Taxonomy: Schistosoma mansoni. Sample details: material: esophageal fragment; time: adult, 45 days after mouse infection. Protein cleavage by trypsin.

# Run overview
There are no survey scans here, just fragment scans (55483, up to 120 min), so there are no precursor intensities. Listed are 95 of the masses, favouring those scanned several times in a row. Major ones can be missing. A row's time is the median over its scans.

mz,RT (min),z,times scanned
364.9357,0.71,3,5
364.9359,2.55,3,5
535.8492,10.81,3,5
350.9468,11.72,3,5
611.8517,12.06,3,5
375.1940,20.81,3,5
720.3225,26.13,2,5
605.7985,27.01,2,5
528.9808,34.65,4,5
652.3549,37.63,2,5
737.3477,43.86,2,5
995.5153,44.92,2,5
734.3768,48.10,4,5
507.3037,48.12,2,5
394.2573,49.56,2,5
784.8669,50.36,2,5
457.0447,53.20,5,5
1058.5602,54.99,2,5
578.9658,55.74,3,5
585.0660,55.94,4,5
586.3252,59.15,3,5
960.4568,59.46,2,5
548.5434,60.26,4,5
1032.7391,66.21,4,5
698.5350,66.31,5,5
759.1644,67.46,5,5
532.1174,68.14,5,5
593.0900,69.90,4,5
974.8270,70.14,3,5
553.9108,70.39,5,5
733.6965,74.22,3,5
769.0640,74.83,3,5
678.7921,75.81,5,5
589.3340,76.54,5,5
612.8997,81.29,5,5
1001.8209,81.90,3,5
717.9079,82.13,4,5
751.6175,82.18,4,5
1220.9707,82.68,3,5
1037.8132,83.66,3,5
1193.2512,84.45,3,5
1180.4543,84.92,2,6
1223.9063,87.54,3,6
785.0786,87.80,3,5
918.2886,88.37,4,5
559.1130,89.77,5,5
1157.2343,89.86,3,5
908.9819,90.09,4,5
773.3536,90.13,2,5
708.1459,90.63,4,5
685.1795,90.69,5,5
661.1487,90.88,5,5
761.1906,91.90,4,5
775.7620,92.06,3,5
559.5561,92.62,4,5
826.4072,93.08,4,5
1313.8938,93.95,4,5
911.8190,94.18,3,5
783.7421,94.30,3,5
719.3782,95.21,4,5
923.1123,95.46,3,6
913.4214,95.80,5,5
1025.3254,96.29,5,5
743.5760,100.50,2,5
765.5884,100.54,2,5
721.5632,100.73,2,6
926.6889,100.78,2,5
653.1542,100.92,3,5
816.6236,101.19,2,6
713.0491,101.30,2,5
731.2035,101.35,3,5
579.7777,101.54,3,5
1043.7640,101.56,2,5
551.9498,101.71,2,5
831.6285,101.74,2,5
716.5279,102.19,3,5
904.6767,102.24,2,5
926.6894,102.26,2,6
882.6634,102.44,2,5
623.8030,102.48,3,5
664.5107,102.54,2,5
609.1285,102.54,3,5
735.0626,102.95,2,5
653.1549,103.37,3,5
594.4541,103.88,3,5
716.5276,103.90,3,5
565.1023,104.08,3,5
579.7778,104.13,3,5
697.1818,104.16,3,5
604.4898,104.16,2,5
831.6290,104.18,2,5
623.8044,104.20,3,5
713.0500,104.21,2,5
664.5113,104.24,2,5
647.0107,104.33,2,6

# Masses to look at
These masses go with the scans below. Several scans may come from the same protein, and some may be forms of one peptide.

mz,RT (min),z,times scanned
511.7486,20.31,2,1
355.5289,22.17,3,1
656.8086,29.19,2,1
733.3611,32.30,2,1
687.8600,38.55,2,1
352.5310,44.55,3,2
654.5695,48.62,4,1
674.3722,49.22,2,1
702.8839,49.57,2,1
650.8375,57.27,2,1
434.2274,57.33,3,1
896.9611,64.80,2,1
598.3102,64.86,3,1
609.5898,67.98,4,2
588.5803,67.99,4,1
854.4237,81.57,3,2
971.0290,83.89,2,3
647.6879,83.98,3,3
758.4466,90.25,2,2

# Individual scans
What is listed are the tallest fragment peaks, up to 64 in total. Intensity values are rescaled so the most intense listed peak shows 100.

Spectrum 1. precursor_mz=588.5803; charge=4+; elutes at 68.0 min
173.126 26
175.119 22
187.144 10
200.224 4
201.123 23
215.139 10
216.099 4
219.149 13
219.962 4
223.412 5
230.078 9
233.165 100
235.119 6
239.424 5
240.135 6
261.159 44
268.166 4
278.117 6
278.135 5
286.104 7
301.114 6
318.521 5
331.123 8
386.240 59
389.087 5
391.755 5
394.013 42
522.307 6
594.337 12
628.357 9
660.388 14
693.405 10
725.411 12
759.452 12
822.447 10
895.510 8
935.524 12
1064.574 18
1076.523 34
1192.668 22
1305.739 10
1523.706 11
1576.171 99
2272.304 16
Call: LFVTNDAATILKELEVAHPAAK (probable, 90%)
From: T-complex protein 1 subunit theta (G4VPS5)
Annotation:
173.126 26 ?
175.119 22 ?
187.144 10 int(TI-28)
200.224 4 ?
201.123 23 y2-17
215.139 10 int(TI)
216.099 4 int(TN)
219.149 13 ?
219.962 4 ?
223.412 5 ?
230.078 9 int(ND)
233.165 100 a2
235.119 6 int(HP)
239.424 5 ?
240.135 6 int(PAA)
261.159 44 b2
268.166 4 ?
278.117 6 ?
278.135 5 ?
286.104 7 ?
301.114 6 int(NDA)
318.521 5 ?
331.123 8 int(TND)
386.240 59 y4
389.087 5 ?
391.755 5 ?
394.013 42 ?
522.307 6 ?
594.337 12 y6
628.357 9 ?
660.388 14 ?
693.405 10 y7
725.411 12 ?
759.452 12 ?
822.447 10 y8
895.510 8 ?
935.524 12 y9
1064.574 18 y10
1076.523 34 ?
1192.668 22 y11
1305.739 10 ?
1523.706 11 ?
1576.171 99 ?
2272.304 16 ?

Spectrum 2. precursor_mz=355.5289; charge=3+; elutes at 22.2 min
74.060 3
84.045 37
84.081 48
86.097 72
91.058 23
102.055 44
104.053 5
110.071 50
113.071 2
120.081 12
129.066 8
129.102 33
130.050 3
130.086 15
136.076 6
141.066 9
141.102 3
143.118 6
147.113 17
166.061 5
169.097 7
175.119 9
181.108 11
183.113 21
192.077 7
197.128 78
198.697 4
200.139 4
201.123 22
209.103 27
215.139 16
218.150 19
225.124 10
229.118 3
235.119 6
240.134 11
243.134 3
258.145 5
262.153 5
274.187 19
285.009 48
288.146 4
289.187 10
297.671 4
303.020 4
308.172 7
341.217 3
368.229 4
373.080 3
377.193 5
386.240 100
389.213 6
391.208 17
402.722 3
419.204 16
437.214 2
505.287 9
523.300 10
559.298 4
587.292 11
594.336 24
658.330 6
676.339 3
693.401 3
Against scan 1, this peptide measures about 1286.73 Da lighter. The peaks in common include that scan's y4, y6 and y7.
Call: ELEVAHPAAK (secure, 99%)
From: T-complex protein 1 subunit theta (G4VPS5)
Annotation:
74.060 3 y1(2+)
84.045 37 Imm-E-18
84.081 48 Imm-K-17
86.097 72 Imm-L/I
91.058 23 ?
102.055 44 a1
104.053 5 ?
110.071 50 Imm-H
113.071 2 ?
120.081 12 ?
129.066 8 ?
129.102 33 y1-18
130.050 3 ?
130.086 15 y1-17
136.076 6 ?
141.066 9 ?
141.102 3 int(PA-28)
143.118 6 ?
147.113 17 y1
166.061 5 ?
169.097 7 int(PA)
175.119 9 ?
181.108 11 int(AH-28)
183.113 21 ?
192.077 7 ?
197.128 78 ?
198.697 4 ?
200.139 4 y2-18
201.123 22 y2-17
209.103 27 int(AH)
215.139 16 a2
218.150 19 y2
225.124 10 b2-18
229.118 3 int(EV)
235.119 6 int(HP)
240.134 11 int(PAA)
243.134 3 b2
258.145 5 ?
262.153 5 y5(2+)
274.187 19 ?
285.009 48 ?
288.146 4 ?
289.187 10 y3
297.671 4 y6(2+)
303.020 4 ?
308.172 7 int(VAH)
341.217 3 ?
368.229 4 y4-18
373.080 3 ?
377.193 5 int(AHPA)
386.240 100 y4
389.213 6 ?
391.208 17 ?
402.722 3 y8-18(2+)
419.204 16 ?
437.214 2 int(EVAH)
505.287 9 ?
523.300 10 y5
559.298 4 ?
587.292 11 ?
594.336 24 y6
658.330 6 ?
676.339 3 ?
693.401 3 y7

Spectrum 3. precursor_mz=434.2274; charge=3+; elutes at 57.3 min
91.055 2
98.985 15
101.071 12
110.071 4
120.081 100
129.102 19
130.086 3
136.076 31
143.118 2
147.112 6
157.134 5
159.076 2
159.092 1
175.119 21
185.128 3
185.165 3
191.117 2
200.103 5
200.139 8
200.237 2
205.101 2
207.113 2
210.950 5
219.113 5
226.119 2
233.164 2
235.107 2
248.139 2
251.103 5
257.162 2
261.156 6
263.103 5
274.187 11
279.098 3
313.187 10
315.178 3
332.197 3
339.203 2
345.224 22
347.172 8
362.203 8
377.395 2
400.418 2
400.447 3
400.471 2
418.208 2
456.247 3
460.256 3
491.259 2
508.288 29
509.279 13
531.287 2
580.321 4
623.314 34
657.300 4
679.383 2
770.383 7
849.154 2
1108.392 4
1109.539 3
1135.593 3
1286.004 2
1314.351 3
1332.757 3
Call: IAQFAFDYAVR (secure, 99%)
From: Isocitrate dehydrogenase [NAD] subunit, mitochondrial (G4V5Y0)
Annotation:
91.055 2 ?
98.985 15 ?
101.071 12 Imm-Q
110.071 4 ?
120.081 100 Imm-F
129.102 19 ?
130.086 3 ?
136.076 31 Imm-Y
143.118 2 ?
147.112 6 ?
157.134 5 a2
159.076 2 ?
159.092 1 ?
175.119 21 y1
185.128 3 b2
185.165 3 ?
191.117 2 int(FA-28)
200.103 5 int(AQ)
200.139 8 ?
200.237 2 ?
205.101 2 ?
207.113 2 int(YA-28)
210.950 5 ?
219.113 5 int(FA)
226.119 2 ?
233.164 2 ?
235.107 2 int(YA)
248.139 2 ?
251.103 5 int(DY-28)
257.162 2 y2-17
261.156 6 ?
263.103 5 int(FD)
274.187 11 y2
279.098 3 int(DY)
313.187 10 b3
315.178 3 ?
332.197 3 ?
339.203 2 ?
345.224 22 y3
347.172 8 int(AQF)
362.203 8 ?
377.395 2 ?
400.418 2 ?
400.447 3 ?
400.471 2 ?
418.208 2 int(AQFA)
456.247 3 ?
460.256 3 b4
491.259 2 y4-17
508.288 29 y4
509.279 13 ?
531.287 2 b5
580.321 4 ?
623.314 34 y5
657.300 4 ?
679.383 2 ?
770.383 7 y6
849.154 2 ?
1108.392 4 ?
1109.539 3 b10-17
1135.593 3 ?
1286.004 2 ?
1314.351 3 ?
1332.757 3 ?

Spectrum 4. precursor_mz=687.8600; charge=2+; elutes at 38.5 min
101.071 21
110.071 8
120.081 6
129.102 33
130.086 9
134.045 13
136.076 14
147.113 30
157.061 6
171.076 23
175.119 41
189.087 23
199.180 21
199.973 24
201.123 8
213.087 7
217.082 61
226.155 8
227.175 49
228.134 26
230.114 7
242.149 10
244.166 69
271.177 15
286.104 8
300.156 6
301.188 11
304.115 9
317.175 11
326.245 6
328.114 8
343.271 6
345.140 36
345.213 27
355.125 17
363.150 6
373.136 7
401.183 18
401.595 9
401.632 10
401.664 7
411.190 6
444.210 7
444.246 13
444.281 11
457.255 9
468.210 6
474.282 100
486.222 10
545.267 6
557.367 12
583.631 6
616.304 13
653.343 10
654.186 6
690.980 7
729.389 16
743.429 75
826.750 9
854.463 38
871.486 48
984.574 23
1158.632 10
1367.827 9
Call: TDSSLQGEIVTPK (secure, 99%)
From: Serine/threonine-protein phosphatase PGAM5, mitochondrial (G4VT19)
Annotation:
101.071 21 Imm-Q
110.071 8 ?
120.081 6 ?
129.102 33 y1-18
130.086 9 y1-17
134.045 13 ?
136.076 14 ?
147.113 30 y1
157.061 6 ?
171.076 23 ?
175.119 41 ?
189.087 23 a2
199.180 21 ?
199.973 24 ?
201.123 8 ?
213.087 7 ?
217.082 61 b2
226.155 8 y2-18
227.175 49 ?
228.134 26 ?
230.114 7 ?
242.149 10 ?
244.166 69 y2
271.177 15 ?
286.104 8 b3-18
300.156 6 int(GEI)
301.188 11 ?
304.115 9 b3
317.175 11 ?
326.245 6 ?
328.114 8 ?
343.271 6 ?
345.140 36 ?
345.213 27 y3
355.125 17 ?
363.150 6 ?
373.136 7 b4-18
401.183 18 ?
401.595 9 ?
401.632 10 ?
401.664 7 ?
411.190 6 ?
444.210 7 ?
444.246 13 ?
444.281 11 y4
457.255 9 ?
468.210 6 ?
474.282 100 ?
486.222 10 b5-18
545.267 6 ?
557.367 12 y5
583.631 6 ?
616.304 13 ?
653.343 10 ?
654.186 6 ?
690.980 7 ?
729.389 16 ?
743.429 75 y7
826.750 9 ?
854.463 38 y8-17
871.486 48 y8
984.574 23 y9
1158.632 10 y11
1367.827 9 ?

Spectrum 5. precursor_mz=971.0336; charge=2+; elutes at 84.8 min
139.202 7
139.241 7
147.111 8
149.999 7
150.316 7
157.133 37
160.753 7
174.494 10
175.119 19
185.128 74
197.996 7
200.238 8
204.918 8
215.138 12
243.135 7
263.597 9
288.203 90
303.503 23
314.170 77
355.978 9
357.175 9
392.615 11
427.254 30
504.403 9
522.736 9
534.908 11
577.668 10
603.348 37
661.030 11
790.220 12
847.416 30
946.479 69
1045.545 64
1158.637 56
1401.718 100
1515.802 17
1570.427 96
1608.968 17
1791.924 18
Call: ALEILNELVVEDLSDIR (secure, 99%)
From: T-complex protein 1 subunit theta (G4VPS5)
Annotation:
139.202 7 ?
139.241 7 ?
147.111 8 ?
149.999 7 ?
150.316 7 ?
157.133 37 a2
160.753 7 ?
174.494 10 ?
175.119 19 y1
185.128 74 b2
197.996 7 ?
200.238 8 ?
204.918 8 ?
215.138 12 int(LE-28)
243.135 7 int(LE)
263.597 9 ?
288.203 90 y2
303.503 23 ?
314.170 77 b3
355.978 9 ?
357.175 9 int(LNE)
392.615 11 ?
427.254 30 b4
504.403 9 ?
522.736 9 ?
534.908 11 ?
577.668 10 ?
603.348 37 y5
661.030 11 ?
790.220 12 ?
847.416 30 y7
946.479 69 y8
1045.545 64 y9
1158.637 56 y10
1401.718 100 y12
1515.802 17 ?
1570.427 96 ?
1608.968 17 ?
1791.924 18 ?

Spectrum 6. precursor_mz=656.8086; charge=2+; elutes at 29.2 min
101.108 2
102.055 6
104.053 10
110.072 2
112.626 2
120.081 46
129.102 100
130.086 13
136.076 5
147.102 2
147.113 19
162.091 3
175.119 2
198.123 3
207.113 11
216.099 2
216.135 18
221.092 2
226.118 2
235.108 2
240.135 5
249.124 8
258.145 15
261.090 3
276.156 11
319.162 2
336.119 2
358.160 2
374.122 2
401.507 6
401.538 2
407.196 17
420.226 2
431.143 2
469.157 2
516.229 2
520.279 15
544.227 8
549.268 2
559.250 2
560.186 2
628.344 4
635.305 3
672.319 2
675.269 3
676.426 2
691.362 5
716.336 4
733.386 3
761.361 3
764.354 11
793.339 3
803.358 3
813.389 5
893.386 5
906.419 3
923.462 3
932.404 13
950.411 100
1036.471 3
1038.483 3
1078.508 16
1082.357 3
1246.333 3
Call: FSKGEEDLMEK (secure, 99%)
From: T-complex protein 1 subunit theta (G4VPS5)
Annotation:
101.108 2 Imm-K
102.055 6 Imm-E
104.053 10 Imm-M
110.072 2 ?
112.626 2 ?
120.081 46 Imm-F
129.102 100 y1-18
130.086 13 y1-17
136.076 5 ?
147.102 2 ?
147.113 19 y1
162.091 3 ?
175.119 2 ?
198.123 3 int(SK-18)
207.113 11 a2
216.099 2 ?
216.135 18 int(SK)
221.092 2 ?
226.118 2 ?
235.108 2 b2
240.135 5 ?
249.124 8 ?
258.145 15 y2-18
261.090 3 int(ME)
276.156 11 y2
319.162 2 ?
336.119 2 ?
358.160 2 int(EDL)
374.122 2 int(EED)
401.507 6 ?
401.538 2 ?
407.196 17 y3
420.226 2 b4
431.143 2 int(GEED)
469.157 2 ?
516.229 2 ?
520.279 15 y4
544.227 8 ?
549.268 2 b5
559.250 2 ?
560.186 2 ?
628.344 4 ?
635.305 3 y5
672.319 2 ?
675.269 3 ?
676.426 2 ?
691.362 5 ?
716.336 4 ?
733.386 3 ?
761.361 3 ?
764.354 11 y6
793.339 3 b7
803.358 3 ?
813.389 5 ?
893.386 5 y7
906.419 3 b8
923.462 3 ?
932.404 13 y8-18
950.411 100 y8
1036.471 3 ?
1038.483 3 ?
1078.508 16 y9
1082.357 3 ?
1246.333 3 ?

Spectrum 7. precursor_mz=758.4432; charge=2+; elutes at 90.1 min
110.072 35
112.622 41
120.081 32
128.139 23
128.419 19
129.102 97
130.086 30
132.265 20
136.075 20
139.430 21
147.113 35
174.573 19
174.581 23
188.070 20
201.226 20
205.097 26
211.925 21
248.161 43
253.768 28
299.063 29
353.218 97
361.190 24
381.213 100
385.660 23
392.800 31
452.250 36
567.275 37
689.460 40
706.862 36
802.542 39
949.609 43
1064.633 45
Call: [Gln->pyro-Glu]-QVGLADFLSKLITK (secure, 99%)
From: T-complex protein 1 subunit theta (G4VPS5)
Annotation:
110.072 35 ?
112.622 41 ?
120.081 32 Imm-F
128.139 23 ?
128.419 19 ?
129.102 97 y1-18
130.086 30 y1-17
132.265 20 ?
136.075 20 ?
139.430 21 ?
147.113 35 y1
174.573 19 ?
174.581 23 ?
188.070 20 ?
201.226 20 ?
205.097 26 ?
211.925 21 ?
248.161 43 y2
253.768 28 ?
299.063 29 ?
353.218 97 a4
361.190 24 ?
381.213 100 b4
385.660 23 ?
392.800 31 ?
452.250 36 b5
567.275 37 b6
689.460 40 y6
706.862 36 ?
802.542 39 y7
949.609 43 y8
1064.633 45 y9

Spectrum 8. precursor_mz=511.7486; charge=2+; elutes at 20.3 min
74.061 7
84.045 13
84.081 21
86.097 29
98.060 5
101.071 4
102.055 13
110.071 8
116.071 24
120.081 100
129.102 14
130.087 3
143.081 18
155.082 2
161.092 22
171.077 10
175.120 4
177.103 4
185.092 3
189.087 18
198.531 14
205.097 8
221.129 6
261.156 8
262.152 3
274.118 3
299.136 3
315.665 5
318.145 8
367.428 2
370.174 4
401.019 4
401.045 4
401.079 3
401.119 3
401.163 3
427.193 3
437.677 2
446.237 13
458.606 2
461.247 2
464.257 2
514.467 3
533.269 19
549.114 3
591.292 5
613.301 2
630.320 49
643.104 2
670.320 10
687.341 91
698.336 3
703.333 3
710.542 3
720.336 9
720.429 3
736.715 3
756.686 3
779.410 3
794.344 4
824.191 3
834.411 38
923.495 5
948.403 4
Call: STFGPSGQNK (secure, 99%)
From: T-complex protein 1 subunit theta (G4VPS5)
Annotation:
74.061 7 Imm-T
84.045 13 Imm-Q-17
84.081 21 Imm-K-17
86.097 29 ?
98.060 5 ?
101.071 4 Imm-Q
102.055 13 ?
110.071 8 ?
116.071 24 ?
120.081 100 Imm-F
129.102 14 y1-18
130.087 3 y1-17
143.081 18 ?
155.082 2 int(GP)
161.092 22 a2
171.077 10 b2-18
175.120 4 ?
177.103 4 int(FG-28)
185.092 3 int(PS)
189.087 18 b2
198.531 14 ?
205.097 8 int(FG)
221.129 6 ?
261.156 8 y2
262.152 3 ?
274.118 3 ?
299.136 3 int(GPSG)
315.665 5 y6(2+)
318.145 8 b3-18
367.428 2 ?
370.174 4 int(PSGQ)
401.019 4 ?
401.045 4 ?
401.079 3 ?
401.119 3 ?
401.163 3 ?
427.193 3 ?
437.677 2 ?
446.237 13 y4
458.606 2 ?
461.247 2 ?
464.257 2 ?
514.467 3 ?
533.269 19 y5
549.114 3 ?
591.292 5 ?
613.301 2 y6-17
630.320 49 y6
643.104 2 ?
670.320 10 y7-17
687.341 91 y7
698.336 3 ?
703.333 3 ?
710.542 3 ?
720.336 9 ?
720.429 3 ?
736.715 3 ?
756.686 3 ?
779.410 3 ?
794.344 4 ?
824.191 3 ?
834.411 38 y8
923.495 5 ?
948.403 4 ?

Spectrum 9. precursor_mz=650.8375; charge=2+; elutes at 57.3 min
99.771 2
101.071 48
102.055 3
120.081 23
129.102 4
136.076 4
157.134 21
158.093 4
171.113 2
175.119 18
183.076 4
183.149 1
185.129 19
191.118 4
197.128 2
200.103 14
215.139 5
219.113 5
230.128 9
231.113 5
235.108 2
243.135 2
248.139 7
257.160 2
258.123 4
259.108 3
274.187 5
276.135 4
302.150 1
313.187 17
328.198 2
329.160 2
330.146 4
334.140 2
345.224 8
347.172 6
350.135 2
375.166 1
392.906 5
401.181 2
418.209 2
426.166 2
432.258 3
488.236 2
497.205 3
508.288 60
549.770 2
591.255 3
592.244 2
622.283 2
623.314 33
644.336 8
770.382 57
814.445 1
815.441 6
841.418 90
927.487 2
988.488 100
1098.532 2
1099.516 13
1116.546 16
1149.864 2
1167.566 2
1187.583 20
The same neutral mass as scan 3, at another charge and at about the same time. Recurring here: scan 3's b2, b3, y1, y2, y3, y4, y5 and y6.
Call: IAQFAFDYAVR (secure, 99%)
From: Isocitrate dehydrogenase [NAD] subunit, mitochondrial (G4V5Y0)
Annotation:
99.771 2 ?
101.071 48 Imm-Q
102.055 3 ?
120.081 23 Imm-F
129.102 4 ?
136.076 4 Imm-Y
157.134 21 a2
158.093 4 y1-17
171.113 2 int(AV)
175.119 18 y1
183.076 4 ?
183.149 1 ?
185.129 19 b2
191.118 4 int(FA-28)
197.128 2 ?
200.103 14 int(AQ)
215.139 5 ?
219.113 5 int(FA)
230.128 9 ?
231.113 5 ?
235.108 2 int(YA)
243.135 2 ?
248.139 7 int(QF-28)
257.160 2 y2-17
258.123 4 ?
259.108 3 ?
274.187 5 y2
276.135 4 int(QF)
302.150 1 ?
313.187 17 b3
328.198 2 y3-17
329.160 2 ?
330.146 4 ?
334.140 2 int(AFD)
345.224 8 y3
347.172 6 int(AQF)
350.135 2 int(DYA)
375.166 1 ?
392.906 5 ?
401.181 2 ?
418.209 2 int(AQFA)
426.166 2 int(FDY)
432.258 3 ?
488.236 2 ?
497.205 3 int(AFDY)
508.288 60 y4
549.770 2 y9-18(2+)
591.255 3 ?
592.244 2 ?
622.283 2 ?
623.314 33 y5
644.336 8 ?
770.382 57 y6
814.445 1 ?
815.441 6 ?
841.418 90 y7
927.487 2 ?
988.488 100 y8
1098.532 2 y9-18
1099.516 13 y9-17
1116.546 16 y9
1149.864 2 ?
1167.566 2 ?
1187.583 20 y10

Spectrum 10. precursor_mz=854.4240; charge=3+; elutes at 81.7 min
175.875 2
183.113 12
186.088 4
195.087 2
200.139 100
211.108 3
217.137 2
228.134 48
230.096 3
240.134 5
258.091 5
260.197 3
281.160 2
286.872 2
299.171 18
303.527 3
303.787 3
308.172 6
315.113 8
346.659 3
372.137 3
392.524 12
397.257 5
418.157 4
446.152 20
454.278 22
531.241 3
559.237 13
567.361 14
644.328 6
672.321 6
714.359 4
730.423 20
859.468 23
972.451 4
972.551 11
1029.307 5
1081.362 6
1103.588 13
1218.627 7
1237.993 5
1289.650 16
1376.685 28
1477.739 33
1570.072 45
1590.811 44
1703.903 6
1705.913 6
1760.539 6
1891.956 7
Call: NIANPC[Carbamidomethyl]GMLLTSADMLEYLGHIK (secure, 99%)
From: Isocitrate dehydrogenase [NAD] subunit, mitochondrial (G4V5Y0)
Annotation:
175.875 2 ?
183.113 12 ?
186.088 4 int(AN)
195.087 2 int(GH)
200.139 100 a2
211.108 3 b2-17
217.137 2 ?
228.134 48 b2
230.096 3 int(PC[Carbamidomethyl]-28)
240.134 5 ?
258.091 5 int(PC[Carbamidomethyl])
260.197 3 y2
281.160 2 b3-18
286.872 2 ?
299.171 18 b3
303.527 3 ?
303.787 3 ?
308.172 6 int(LGH)
315.113 8 int(PC[Carbamidomethyl]G)
346.659 3 ?
372.137 3 ?
392.524 12 ?
397.257 5 y3
418.157 4 ?
446.152 20 int(PC[Carbamidomethyl]GM)
454.278 22 y4
531.241 3 ?
559.237 13 int(PC[Carbamidomethyl]GML)
567.361 14 y5
644.328 6 ?
672.321 6 int(PC[Carbamidomethyl]GMLL)
714.359 4 ?
730.423 20 y6
859.468 23 y7
972.451 4 ?
972.551 11 y8
1029.307 5 ?
1081.362 6 ?
1103.588 13 y9
1218.627 7 y10
1237.993 5 ?
1289.650 16 y11
1376.685 28 y12
1477.739 33 y13
1570.072 45 ?
1590.811 44 y14
1703.903 6 y15
1705.913 6 ?
1760.539 6 ?
1891.956 7 y17

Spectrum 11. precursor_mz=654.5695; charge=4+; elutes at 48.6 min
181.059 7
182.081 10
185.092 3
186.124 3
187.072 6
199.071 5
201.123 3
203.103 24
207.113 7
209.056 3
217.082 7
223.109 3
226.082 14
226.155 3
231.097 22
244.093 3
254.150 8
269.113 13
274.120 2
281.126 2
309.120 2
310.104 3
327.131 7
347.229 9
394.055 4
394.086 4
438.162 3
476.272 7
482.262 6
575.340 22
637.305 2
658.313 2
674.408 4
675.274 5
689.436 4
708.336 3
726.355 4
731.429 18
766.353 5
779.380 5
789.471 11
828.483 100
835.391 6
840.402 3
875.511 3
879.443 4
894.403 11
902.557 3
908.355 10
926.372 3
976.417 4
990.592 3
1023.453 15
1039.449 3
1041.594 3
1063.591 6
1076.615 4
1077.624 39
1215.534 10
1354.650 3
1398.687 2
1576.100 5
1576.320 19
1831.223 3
Call: ENTEGEYSRLEHENVPGVVESLK (probable, 90%)
From: Isocitrate dehydrogenase [NAD] subunit, mitochondrial (G4V5Y0)
Annotation:
181.059 7 ?
182.081 10 ?
185.092 3 ?
186.124 3 ?
187.072 6 ?
199.071 5 ?
201.123 3 ?
203.103 24 ?
207.113 7 ?
209.056 3 ?
217.082 7 ?
223.109 3 ?
226.082 14 b2-18
226.155 3 ?
231.097 22 ?
244.093 3 b2
254.150 8 int(VPG)
269.113 13 ?
274.120 2 ?
281.126 2 ?
309.120 2 ?
310.104 3 ?
327.131 7 b3-18
347.229 9 y3
394.055 4 ?
394.086 4 ?
438.162 3 ?
476.272 7 y4
482.262 6 int(PGVVE)
575.340 22 y5
637.305 2 ?
658.313 2 ?
674.408 4 y6
675.274 5 ?
689.436 4 ?
708.336 3 ?
726.355 4 ?
731.429 18 y7
766.353 5 ?
779.380 5 ?
789.471 11 ?
828.483 100 y8
835.391 6 ?
840.402 3 ?
875.511 3 ?
879.443 4 ?
894.403 11 b15(2+)
902.557 3 ?
908.355 10 ?
926.372 3 ?
976.417 4 ?
990.592 3 ?
1023.453 15 ?
1039.449 3 ?
1041.594 3 y10
1063.591 6 ?
1076.615 4 ?
1077.624 39 ?
1215.534 10 ?
1354.650 3 ?
1398.687 2 ?
1576.100 5 ?
1576.320 19 ?
1831.223 3 ?

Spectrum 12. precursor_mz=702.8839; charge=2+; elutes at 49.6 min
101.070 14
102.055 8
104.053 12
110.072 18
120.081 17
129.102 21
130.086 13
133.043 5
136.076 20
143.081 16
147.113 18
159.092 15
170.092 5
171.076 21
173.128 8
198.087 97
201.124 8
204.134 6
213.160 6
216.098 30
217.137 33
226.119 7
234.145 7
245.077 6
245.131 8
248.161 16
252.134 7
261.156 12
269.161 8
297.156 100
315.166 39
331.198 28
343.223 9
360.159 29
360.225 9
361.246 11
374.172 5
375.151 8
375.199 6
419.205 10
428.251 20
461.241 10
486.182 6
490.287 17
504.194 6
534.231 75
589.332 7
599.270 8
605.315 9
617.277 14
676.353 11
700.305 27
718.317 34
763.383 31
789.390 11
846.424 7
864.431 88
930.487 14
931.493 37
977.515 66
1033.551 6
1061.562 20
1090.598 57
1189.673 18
Call: [Carbamidomethyl]-GTVLLTSADELTK (favoured, 70%)
From: T-complex protein 1 subunit theta (G4VPS5), if the peptide is right
Annotation:
101.070 14 ?
102.055 8 Imm-E
104.053 12 ?
110.072 18 ?
120.081 17 ?
129.102 21 y1-18
130.086 13 y1-17
133.043 5 ?
136.076 20 ?
143.081 16 ?
147.113 18 y1
159.092 15 ?
170.092 5 ?
171.076 21 ?
173.128 8 int(TV-28)
198.087 97 b2-18
201.124 8 int(TV)
204.134 6 ?
213.160 6 int(VL)
216.098 30 b2
217.137 33 ?
226.119 7 ?
234.145 7 ?
245.077 6 int(DE)
245.131 8 ?
248.161 16 y2
252.134 7 ?
261.156 12 ?
269.161 8 ?
297.156 100 b3-18
315.166 39 b3
331.198 28 ?
343.223 9 ?
360.159 29 ?
360.225 9 ?
361.246 11 y3
374.172 5 ?
375.151 8 int(TSAD)
375.199 6 ?
419.205 10 ?
428.251 20 b4
461.241 10 ?
486.182 6 ?
490.287 17 y4
504.194 6 ?
534.231 75 ?
589.332 7 ?
599.270 8 ?
605.315 9 y5
617.277 14 ?
676.353 11 y6
700.305 27 ?
718.317 34 ?
763.383 31 y7
789.390 11 ?
846.424 7 y8-18
864.431 88 y8
930.487 14 ?
931.493 37 ?
977.515 66 y9
1033.551 6 ?
1061.562 20 ?
1090.598 57 y10
1189.673 18 y11

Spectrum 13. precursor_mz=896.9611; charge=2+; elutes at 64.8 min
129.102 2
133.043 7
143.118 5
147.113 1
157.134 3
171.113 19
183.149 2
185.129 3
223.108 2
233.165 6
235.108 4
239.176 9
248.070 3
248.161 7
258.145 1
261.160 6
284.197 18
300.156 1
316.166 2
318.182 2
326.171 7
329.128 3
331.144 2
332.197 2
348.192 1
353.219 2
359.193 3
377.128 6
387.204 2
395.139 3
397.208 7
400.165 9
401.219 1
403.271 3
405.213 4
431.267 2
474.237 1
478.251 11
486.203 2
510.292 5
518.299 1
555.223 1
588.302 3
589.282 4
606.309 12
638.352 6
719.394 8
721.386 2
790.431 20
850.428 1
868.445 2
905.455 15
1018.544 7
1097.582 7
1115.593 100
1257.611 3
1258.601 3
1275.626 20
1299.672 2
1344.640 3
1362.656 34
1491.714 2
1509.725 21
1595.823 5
Call: VAIFSC[Carbamidomethyl]PLDALQTETK (secure, 99%)
From: T-complex protein 1 subunit theta (G4VPS5)
Annotation:
129.102 2 y1-18
133.043 7 Imm-C(cam)
143.118 5 a2
147.113 1 y1
157.134 3 int(AI-28)
171.113 19 b2
183.149 2 ?
185.129 3 int(AI)
223.108 2 ?
233.165 6 int(IF-28)
235.108 4 int(FS)
239.176 9 ?
248.070 3 int(SC[Carbamidomethyl])
248.161 7 y2
258.145 1 ?
261.160 6 int(IF)
284.197 18 b3
300.156 1 int(LDA)
316.166 2 ?
318.182 2 ?
326.171 7 int(PLD)
329.128 3 ?
331.144 2 ?
332.197 2 int(AIF)
348.192 1 int(IFS)
353.219 2 ?
359.193 3 y3-18
377.128 6 int(FSC[Carbamidomethyl]-18)
387.204 2 ?
395.139 3 int(FSC[Carbamidomethyl])
397.208 7 int(PLDA)
400.165 9 ?
401.219 1 ?
403.271 3 a4
405.213 4 ?
431.267 2 b4
474.237 1 ?
478.251 11 y4
486.203 2 int(C[Carbamidomethyl]PLD)
510.292 5 int(PLDAL)
518.299 1 b5
555.223 1 ?
588.302 3 y5-18
589.282 4 y5-17
606.309 12 y5
638.352 6 int(PLDALQ)
719.394 8 y6
721.386 2 ?
790.431 20 y7
850.428 1 ?
868.445 2 ?
905.455 15 y8
1018.544 7 y9
1097.582 7 y10-18
1115.593 100 y10
1257.611 3 y11-18
1258.601 3 y11-17
1275.626 20 y11
1299.672 2 ?
1344.640 3 y12-18
1362.656 34 y12
1491.714 2 y13-18
1509.725 21 y13
1595.823 5 ?

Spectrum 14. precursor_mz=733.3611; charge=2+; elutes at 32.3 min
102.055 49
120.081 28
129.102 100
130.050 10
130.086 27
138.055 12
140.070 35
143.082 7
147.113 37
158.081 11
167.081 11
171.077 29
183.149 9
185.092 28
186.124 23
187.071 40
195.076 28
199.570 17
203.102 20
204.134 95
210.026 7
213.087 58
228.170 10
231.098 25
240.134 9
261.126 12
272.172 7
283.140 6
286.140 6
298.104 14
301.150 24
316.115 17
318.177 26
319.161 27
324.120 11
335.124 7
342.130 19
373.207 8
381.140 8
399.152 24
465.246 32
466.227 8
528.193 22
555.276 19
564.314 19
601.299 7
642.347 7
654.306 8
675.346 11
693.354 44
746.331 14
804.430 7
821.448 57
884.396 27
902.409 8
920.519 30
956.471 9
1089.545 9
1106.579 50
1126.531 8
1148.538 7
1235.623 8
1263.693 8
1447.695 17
Call: ETEGEVKEVFNGK (secure, 99%)
From: T-complex protein 1 subunit theta (G4VPS5)
Annotation:
102.055 49 a1
120.081 28 Imm-F
129.102 100 y1-18
130.050 10 ?
130.086 27 y1-17
138.055 12 ?
140.070 35 ?
143.082 7 ?
147.113 37 y1
158.081 11 ?
167.081 11 ?
171.077 29 ?
183.149 9 ?
185.092 28 ?
186.124 23 y2-18
187.071 40 int(EG)
195.076 28 ?
199.570 17 ?
203.102 20 a2
204.134 95 y2
210.026 7 ?
213.087 58 b2-18
228.170 10 int(VK)
231.098 25 b2
240.134 9 ?
261.126 12 ?
272.172 7 ?
283.140 6 ?
286.140 6 int(GEV)
298.104 14 int(EGE-18)
301.150 24 y3-17
316.115 17 int(EGE)
318.177 26 y3
319.161 27 ?
324.120 11 ?
335.124 7 ?
342.130 19 b3-18
373.207 8 ?
381.140 8 ?
399.152 24 b4-18
465.246 32 y4
466.227 8 ?
528.193 22 b5-18
555.276 19 ?
564.314 19 y5
601.299 7 ?
642.347 7 ?
654.306 8 ?
675.346 11 y6-18
693.354 44 y6
746.331 14 ?
804.430 7 y7-17
821.448 57 y7
884.396 27 b8-18
902.409 8 b8
920.519 30 y8
956.471 9 ?
1089.545 9 y10-17
1106.579 50 y10
1126.531 8 ?
1148.538 7 b10
1235.623 8 y11
1263.693 8 ?
1447.695 17 ?

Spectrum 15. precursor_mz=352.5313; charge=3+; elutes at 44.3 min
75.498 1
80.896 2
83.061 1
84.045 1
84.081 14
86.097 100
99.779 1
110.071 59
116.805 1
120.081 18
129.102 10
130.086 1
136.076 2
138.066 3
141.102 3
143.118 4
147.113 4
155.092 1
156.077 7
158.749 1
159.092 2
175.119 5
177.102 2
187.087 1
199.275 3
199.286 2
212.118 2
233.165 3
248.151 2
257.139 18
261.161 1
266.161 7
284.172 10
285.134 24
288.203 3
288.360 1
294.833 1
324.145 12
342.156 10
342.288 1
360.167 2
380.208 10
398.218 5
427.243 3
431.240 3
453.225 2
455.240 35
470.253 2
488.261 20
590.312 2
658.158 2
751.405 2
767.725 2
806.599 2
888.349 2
Call: HFLGLGFHK (secure, 99%)
From: Isocitrate dehydrogenase [NAD] subunit, mitochondrial (G4V5Y0)
Annotation:
75.498 1 ?
80.896 2 ?
83.061 1 ?
84.045 1 ?
84.081 14 Imm-K-17
86.097 100 Imm-L/I
99.779 1 ?
110.071 59 Imm-H
116.805 1 ?
120.081 18 Imm-F
129.102 10 y1-18
130.086 1 y1-17
136.076 2 ?
138.066 3 ?
141.102 3 ?
143.118 4 ?
147.113 4 y1
155.092 1 ?
156.077 7 ?
158.749 1 ?
159.092 2 ?
175.119 5 ?
177.102 2 ?
187.087 1 ?
199.275 3 ?
199.286 2 ?
212.118 2 ?
233.165 3 int(FL-28)
248.151 2 ?
257.139 18 a2
261.161 1 int(FL)
266.161 7 y2-18
284.172 10 y2
285.134 24 b2
288.203 3 ?
288.360 1 ?
294.833 1 ?
324.145 12 ?
342.156 10 int(GFH)
342.288 1 ?
360.167 2 ?
380.208 10 b3-18
398.218 5 b3
427.243 3 a4
431.240 3 y3
453.225 2 ?
455.240 35 b4
470.253 2 y4-18
488.261 20 y4
590.312 2 ?
658.158 2 ?
751.405 2 ?
767.725 2 ?
806.599 2 ?
888.349 2 ?

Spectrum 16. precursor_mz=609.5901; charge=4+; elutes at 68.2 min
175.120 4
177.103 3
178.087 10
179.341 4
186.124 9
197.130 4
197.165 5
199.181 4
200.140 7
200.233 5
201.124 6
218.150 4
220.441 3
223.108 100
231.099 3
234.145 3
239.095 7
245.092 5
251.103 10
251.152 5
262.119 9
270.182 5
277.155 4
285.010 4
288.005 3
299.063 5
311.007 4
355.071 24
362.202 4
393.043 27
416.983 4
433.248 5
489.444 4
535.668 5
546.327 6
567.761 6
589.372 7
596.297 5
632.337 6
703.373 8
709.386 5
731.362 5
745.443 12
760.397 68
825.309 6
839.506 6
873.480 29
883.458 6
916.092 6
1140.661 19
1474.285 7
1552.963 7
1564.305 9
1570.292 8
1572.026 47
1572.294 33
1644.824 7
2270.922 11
Call: SYFNVDNIRVLKILGAGVNQSK (probable, 90%)
From: T-complex protein 1 subunit theta (G4VPS5)
Annotation:
175.120 4 ?
177.103 3 ?
178.087 10 ?
179.341 4 ?
186.124 9 ?
197.130 4 ?
197.165 5 ?
199.181 4 ?
200.140 7 ?
200.233 5 ?
201.124 6 ?
218.150 4 ?
220.441 3 ?
223.108 100 a2
231.099 3 ?
234.145 3 y2
239.095 7 ?
245.092 5 ?
251.103 10 b2
251.152 5 ?
262.119 9 ?
270.182 5 ?
277.155 4 ?
285.010 4 ?
288.005 3 ?
299.063 5 ?
311.007 4 ?
355.071 24 ?
362.202 4 y3
393.043 27 ?
416.983 4 ?
433.248 5 ?
489.444 4 ?
535.668 5 ?
546.327 6 ?
567.761 6 ?
589.372 7 ?
596.297 5 b10-17(2+)
632.337 6 y6
703.373 8 y7
709.386 5 ?
731.362 5 ?
745.443 12 ?
760.397 68 y8
825.309 6 ?
839.506 6 ?
873.480 29 y9
883.458 6 ?
916.092 6 ?
1140.661 19 ?
1474.285 7 ?
1552.963 7 ?
1564.305 9 ?
1570.292 8 ?
1572.026 47 ?
1572.294 33 ?
1644.824 7 ?
2270.922 11 ?

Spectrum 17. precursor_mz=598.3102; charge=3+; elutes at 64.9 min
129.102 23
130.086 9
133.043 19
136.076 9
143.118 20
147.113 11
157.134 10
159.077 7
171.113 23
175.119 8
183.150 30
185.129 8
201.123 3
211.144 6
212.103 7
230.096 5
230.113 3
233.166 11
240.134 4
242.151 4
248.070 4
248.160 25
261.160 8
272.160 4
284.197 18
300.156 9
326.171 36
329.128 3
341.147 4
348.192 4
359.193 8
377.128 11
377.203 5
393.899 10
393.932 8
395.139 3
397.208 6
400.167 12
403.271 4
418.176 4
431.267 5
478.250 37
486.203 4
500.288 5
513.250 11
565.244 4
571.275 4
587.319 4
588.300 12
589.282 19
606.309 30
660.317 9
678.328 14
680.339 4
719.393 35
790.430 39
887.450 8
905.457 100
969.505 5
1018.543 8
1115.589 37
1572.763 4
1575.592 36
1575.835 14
Same neutral mass as scan 13, in a different charge state and at about the same time. Shared peaks include scan 13's y2, y4, y5, y6, y7, y8, y9 and y10.
Call: VAIFSC[Carbamidomethyl]PLDALQTETK (secure, 99%)
From: T-complex protein 1 subunit theta (G4VPS5)
Annotation:
129.102 23 y1-18
130.086 9 y1-17
133.043 19 Imm-C(cam)
136.076 9 ?
143.118 20 a2
147.113 11 y1
157.134 10 int(AI-28)
159.077 7 ?
171.113 23 b2
175.119 8 ?
183.150 30 int(PL-28)
185.129 8 int(AI)
201.123 3 ?
211.144 6 int(PL)
212.103 7 int(QT-18)
230.096 5 ?
230.113 3 int(QT)
233.166 11 int(IF-28)
240.134 4 ?
242.151 4 int(LQ)
248.070 4 int(SC[Carbamidomethyl])
248.160 25 y2
261.160 8 int(IF)
272.160 4 ?
284.197 18 b3
300.156 9 int(LDA)
326.171 36 int(PLD)
329.128 3 ?
341.147 4 ?
348.192 4 int(IFS)
359.193 8 y3-18
377.128 11 int(FSC[Carbamidomethyl]-18)
377.203 5 y3
393.899 10 ?
393.932 8 ?
395.139 3 int(FSC[Carbamidomethyl])
397.208 6 int(PLDA)
400.167 12 ?
403.271 4 a4
418.176 4 ?
431.267 5 b4
478.250 37 y4
486.203 4 int(C[Carbamidomethyl]PLD)
500.288 5 b5-18
513.250 11 ?
565.244 4 ?
571.275 4 ?
587.319 4 ?
588.300 12 y5-18
589.282 19 y5-17
606.309 30 y5
660.317 9 b6-18
678.328 14 b6
680.339 4 ?
719.393 35 y6
790.430 39 y7
887.450 8 y8-18
905.457 100 y8
969.505 5 ?
1018.543 8 y9
1115.589 37 y10
1572.763 4 ?
1575.592 36 ?
1575.835 14 ?

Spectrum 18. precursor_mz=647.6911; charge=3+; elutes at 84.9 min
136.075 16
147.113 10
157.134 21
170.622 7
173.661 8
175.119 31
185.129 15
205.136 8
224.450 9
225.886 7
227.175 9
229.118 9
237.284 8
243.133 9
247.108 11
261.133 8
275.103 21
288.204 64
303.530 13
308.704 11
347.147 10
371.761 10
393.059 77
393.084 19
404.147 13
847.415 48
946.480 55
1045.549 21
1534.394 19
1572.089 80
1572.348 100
Same neutral mass as scan 5, in a different charge state and at about the same time. Shared peaks include scan 5's b2, y1, y2, y7, y8 and y9.
Call: ALEILNELVVEDLSDIR (probable, 90%)
From: T-complex protein 1 subunit theta (G4VPS5)
Annotation:
136.075 16 ?
147.113 10 ?
157.134 21 a2
170.622 7 ?
173.661 8 ?
175.119 31 y1
185.129 15 b2
205.136 8 ?
224.450 9 ?
225.886 7 ?
227.175 9 ?
229.118 9 ?
237.284 8 ?
243.133 9 ?
247.108 11 ?
261.133 8 ?
275.103 21 ?
288.204 64 y2
303.530 13 ?
308.704 11 ?
347.147 10 ?
371.761 10 ?
393.059 77 ?
393.084 19 ?
404.147 13 ?
847.415 48 y7
946.480 55 y8
1045.549 21 y9
1534.394 19 ?
1572.089 80 ?
1572.348 100 ?

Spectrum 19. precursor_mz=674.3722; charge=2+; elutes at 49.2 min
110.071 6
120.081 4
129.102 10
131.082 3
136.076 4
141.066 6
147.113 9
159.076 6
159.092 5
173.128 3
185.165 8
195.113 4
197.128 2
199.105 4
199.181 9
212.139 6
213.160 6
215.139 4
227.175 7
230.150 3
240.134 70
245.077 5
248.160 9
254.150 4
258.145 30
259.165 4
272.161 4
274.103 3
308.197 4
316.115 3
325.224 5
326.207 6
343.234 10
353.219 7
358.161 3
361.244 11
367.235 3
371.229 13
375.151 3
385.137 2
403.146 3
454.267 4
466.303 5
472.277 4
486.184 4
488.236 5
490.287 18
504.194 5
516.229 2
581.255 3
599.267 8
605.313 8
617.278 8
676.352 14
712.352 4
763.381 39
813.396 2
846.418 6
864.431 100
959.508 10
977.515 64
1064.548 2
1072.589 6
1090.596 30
Call: GTVLLTSADELTK (secure, 99%)
From: T-complex protein 1 subunit theta (G4VPS5)
Annotation:
110.071 6 ?
120.081 4 ?
129.102 10 y1-18
131.082 3 a2
136.076 4 ?
141.066 6 b2-18
147.113 9 y1
159.076 6 b2
159.092 5 ?
173.128 3 ?
185.165 8 int(VL-28)
195.113 4 ?
197.128 2 int(LT-18)
199.105 4 ?
199.181 9 int(LL-28)
212.139 6 ?
213.160 6 int(VL)
215.139 4 int(LT)
227.175 7 int(LL)
230.150 3 a3
240.134 70 b3-18
245.077 5 int(DE)
248.160 9 y2
254.150 4 ?
258.145 30 b3
259.165 4 ?
272.161 4 ?
274.103 3 int(SAD)
308.197 4 ?
316.115 3 int(ADE)
325.224 5 ?
326.207 6 ?
343.234 10 y3-18
353.219 7 b4-18
358.161 3 int(DEL)
361.244 11 y3
367.235 3 ?
371.229 13 b4
375.151 3 int(TSAD)
385.137 2 ?
403.146 3 int(SADE)
454.267 4 ?
466.303 5 b5-18
472.277 4 y4-18
486.184 4 ?
488.236 5 ?
490.287 18 y4
504.194 5 ?
516.229 2 ?
581.255 3 ?
599.267 8 ?
605.313 8 y5
617.278 8 ?
676.352 14 y6
712.352 4 ?
763.381 39 y7
813.396 2 ?
846.418 6 y8-18
864.431 100 y8
959.508 10 y9-18
977.515 64 y9
1064.548 2 ?
1072.589 6 y10-18
1090.596 30 y10

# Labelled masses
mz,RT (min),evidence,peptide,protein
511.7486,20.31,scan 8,STFGPSGQNK,T-complex protein 1 subunit theta (G4VPS5)
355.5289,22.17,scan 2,ELEVAHPAAK,T-complex protein 1 subunit theta (G4VPS5)
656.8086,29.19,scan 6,FSKGEEDLMEK,T-complex protein 1 subunit theta (G4VPS5)
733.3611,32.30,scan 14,ETEGEVKEVFNGK,T-complex protein 1 subunit theta (G4VPS5)
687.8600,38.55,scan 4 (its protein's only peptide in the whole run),TDSSLQGEIVTPK,"Serine/threonine-protein phosphatase PGAM5, mitochondrial (G4VT19) (rests on one peptide)"
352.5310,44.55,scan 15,HFLGLGFHK,"Isocitrate dehydrogenase [NAD] subunit, mitochondrial (G4V5Y0)"
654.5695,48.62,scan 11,ENTEGEYSRLEHENVPGVVESLK,"Isocitrate dehydrogenase [NAD] subunit, mitochondrial (G4V5Y0)"
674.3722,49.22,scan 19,GTVLLTSADELTK,T-complex protein 1 subunit theta (G4VPS5)
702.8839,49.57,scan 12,[Carbamidomethyl]-GTVLLTSADELTK (uncertain),"T-complex protein 1 subunit theta (G4VPS5), if the peptide is right"
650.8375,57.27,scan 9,IAQFAFDYAVR,"Isocitrate dehydrogenase [NAD] subunit, mitochondrial (G4V5Y0)"
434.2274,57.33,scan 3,IAQFAFDYAVR,"Isocitrate dehydrogenase [NAD] subunit, mitochondrial (G4V5Y0)"
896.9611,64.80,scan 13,VAIFSC[Carbamidomethyl]PLDALQTETK,T-complex protein 1 subunit theta (G4VPS5)
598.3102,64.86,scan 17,VAIFSC[Carbamidomethyl]PLDALQTETK,T-complex protein 1 subunit theta (G4VPS5)
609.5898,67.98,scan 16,SYFNVDNIRVLKILGAGVNQSK,T-complex protein 1 subunit theta (G4VPS5)
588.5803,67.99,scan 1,LFVTNDAATILKELEVAHPAAK,T-complex protein 1 subunit theta (G4VPS5)
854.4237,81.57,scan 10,NIANPC[Carbamidomethyl]GMLLTSADMLEYLGHIK,"Isocitrate dehydrogenase [NAD] subunit, mitochondrial (G4V5Y0)"
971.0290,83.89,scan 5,ALEILNELVVEDLSDIR,T-complex protein 1 subunit theta (G4VPS5)
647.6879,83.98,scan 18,ALEILNELVVEDLSDIR,T-complex protein 1 subunit theta (G4VPS5)
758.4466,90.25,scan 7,[Gln->pyro-Glu]-QVGLADFLSKLITK,T-complex protein 1 subunit theta (G4VPS5)

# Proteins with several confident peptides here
- Scans 1, 2, 5, 6, 7, 8, 13, 14, 16, 17, 18 and 19: 10 peptides of T-complex protein 1 subunit theta (G4VPS5). These scans cover residues 45-54, 63-84, 139-155, 172-185, 195-216 and 226-278 of its 545 residues. Scan 12 may belong here too.
- Scans 3, 9, 10, 11 and 15: 4 peptides of Isocitrate dehydrogenase [NAD] subunit, mitochondrial (G4V5Y0). These scans cover residues 50-58, 178-200, 210-220 and 331-353 of its 399 residues.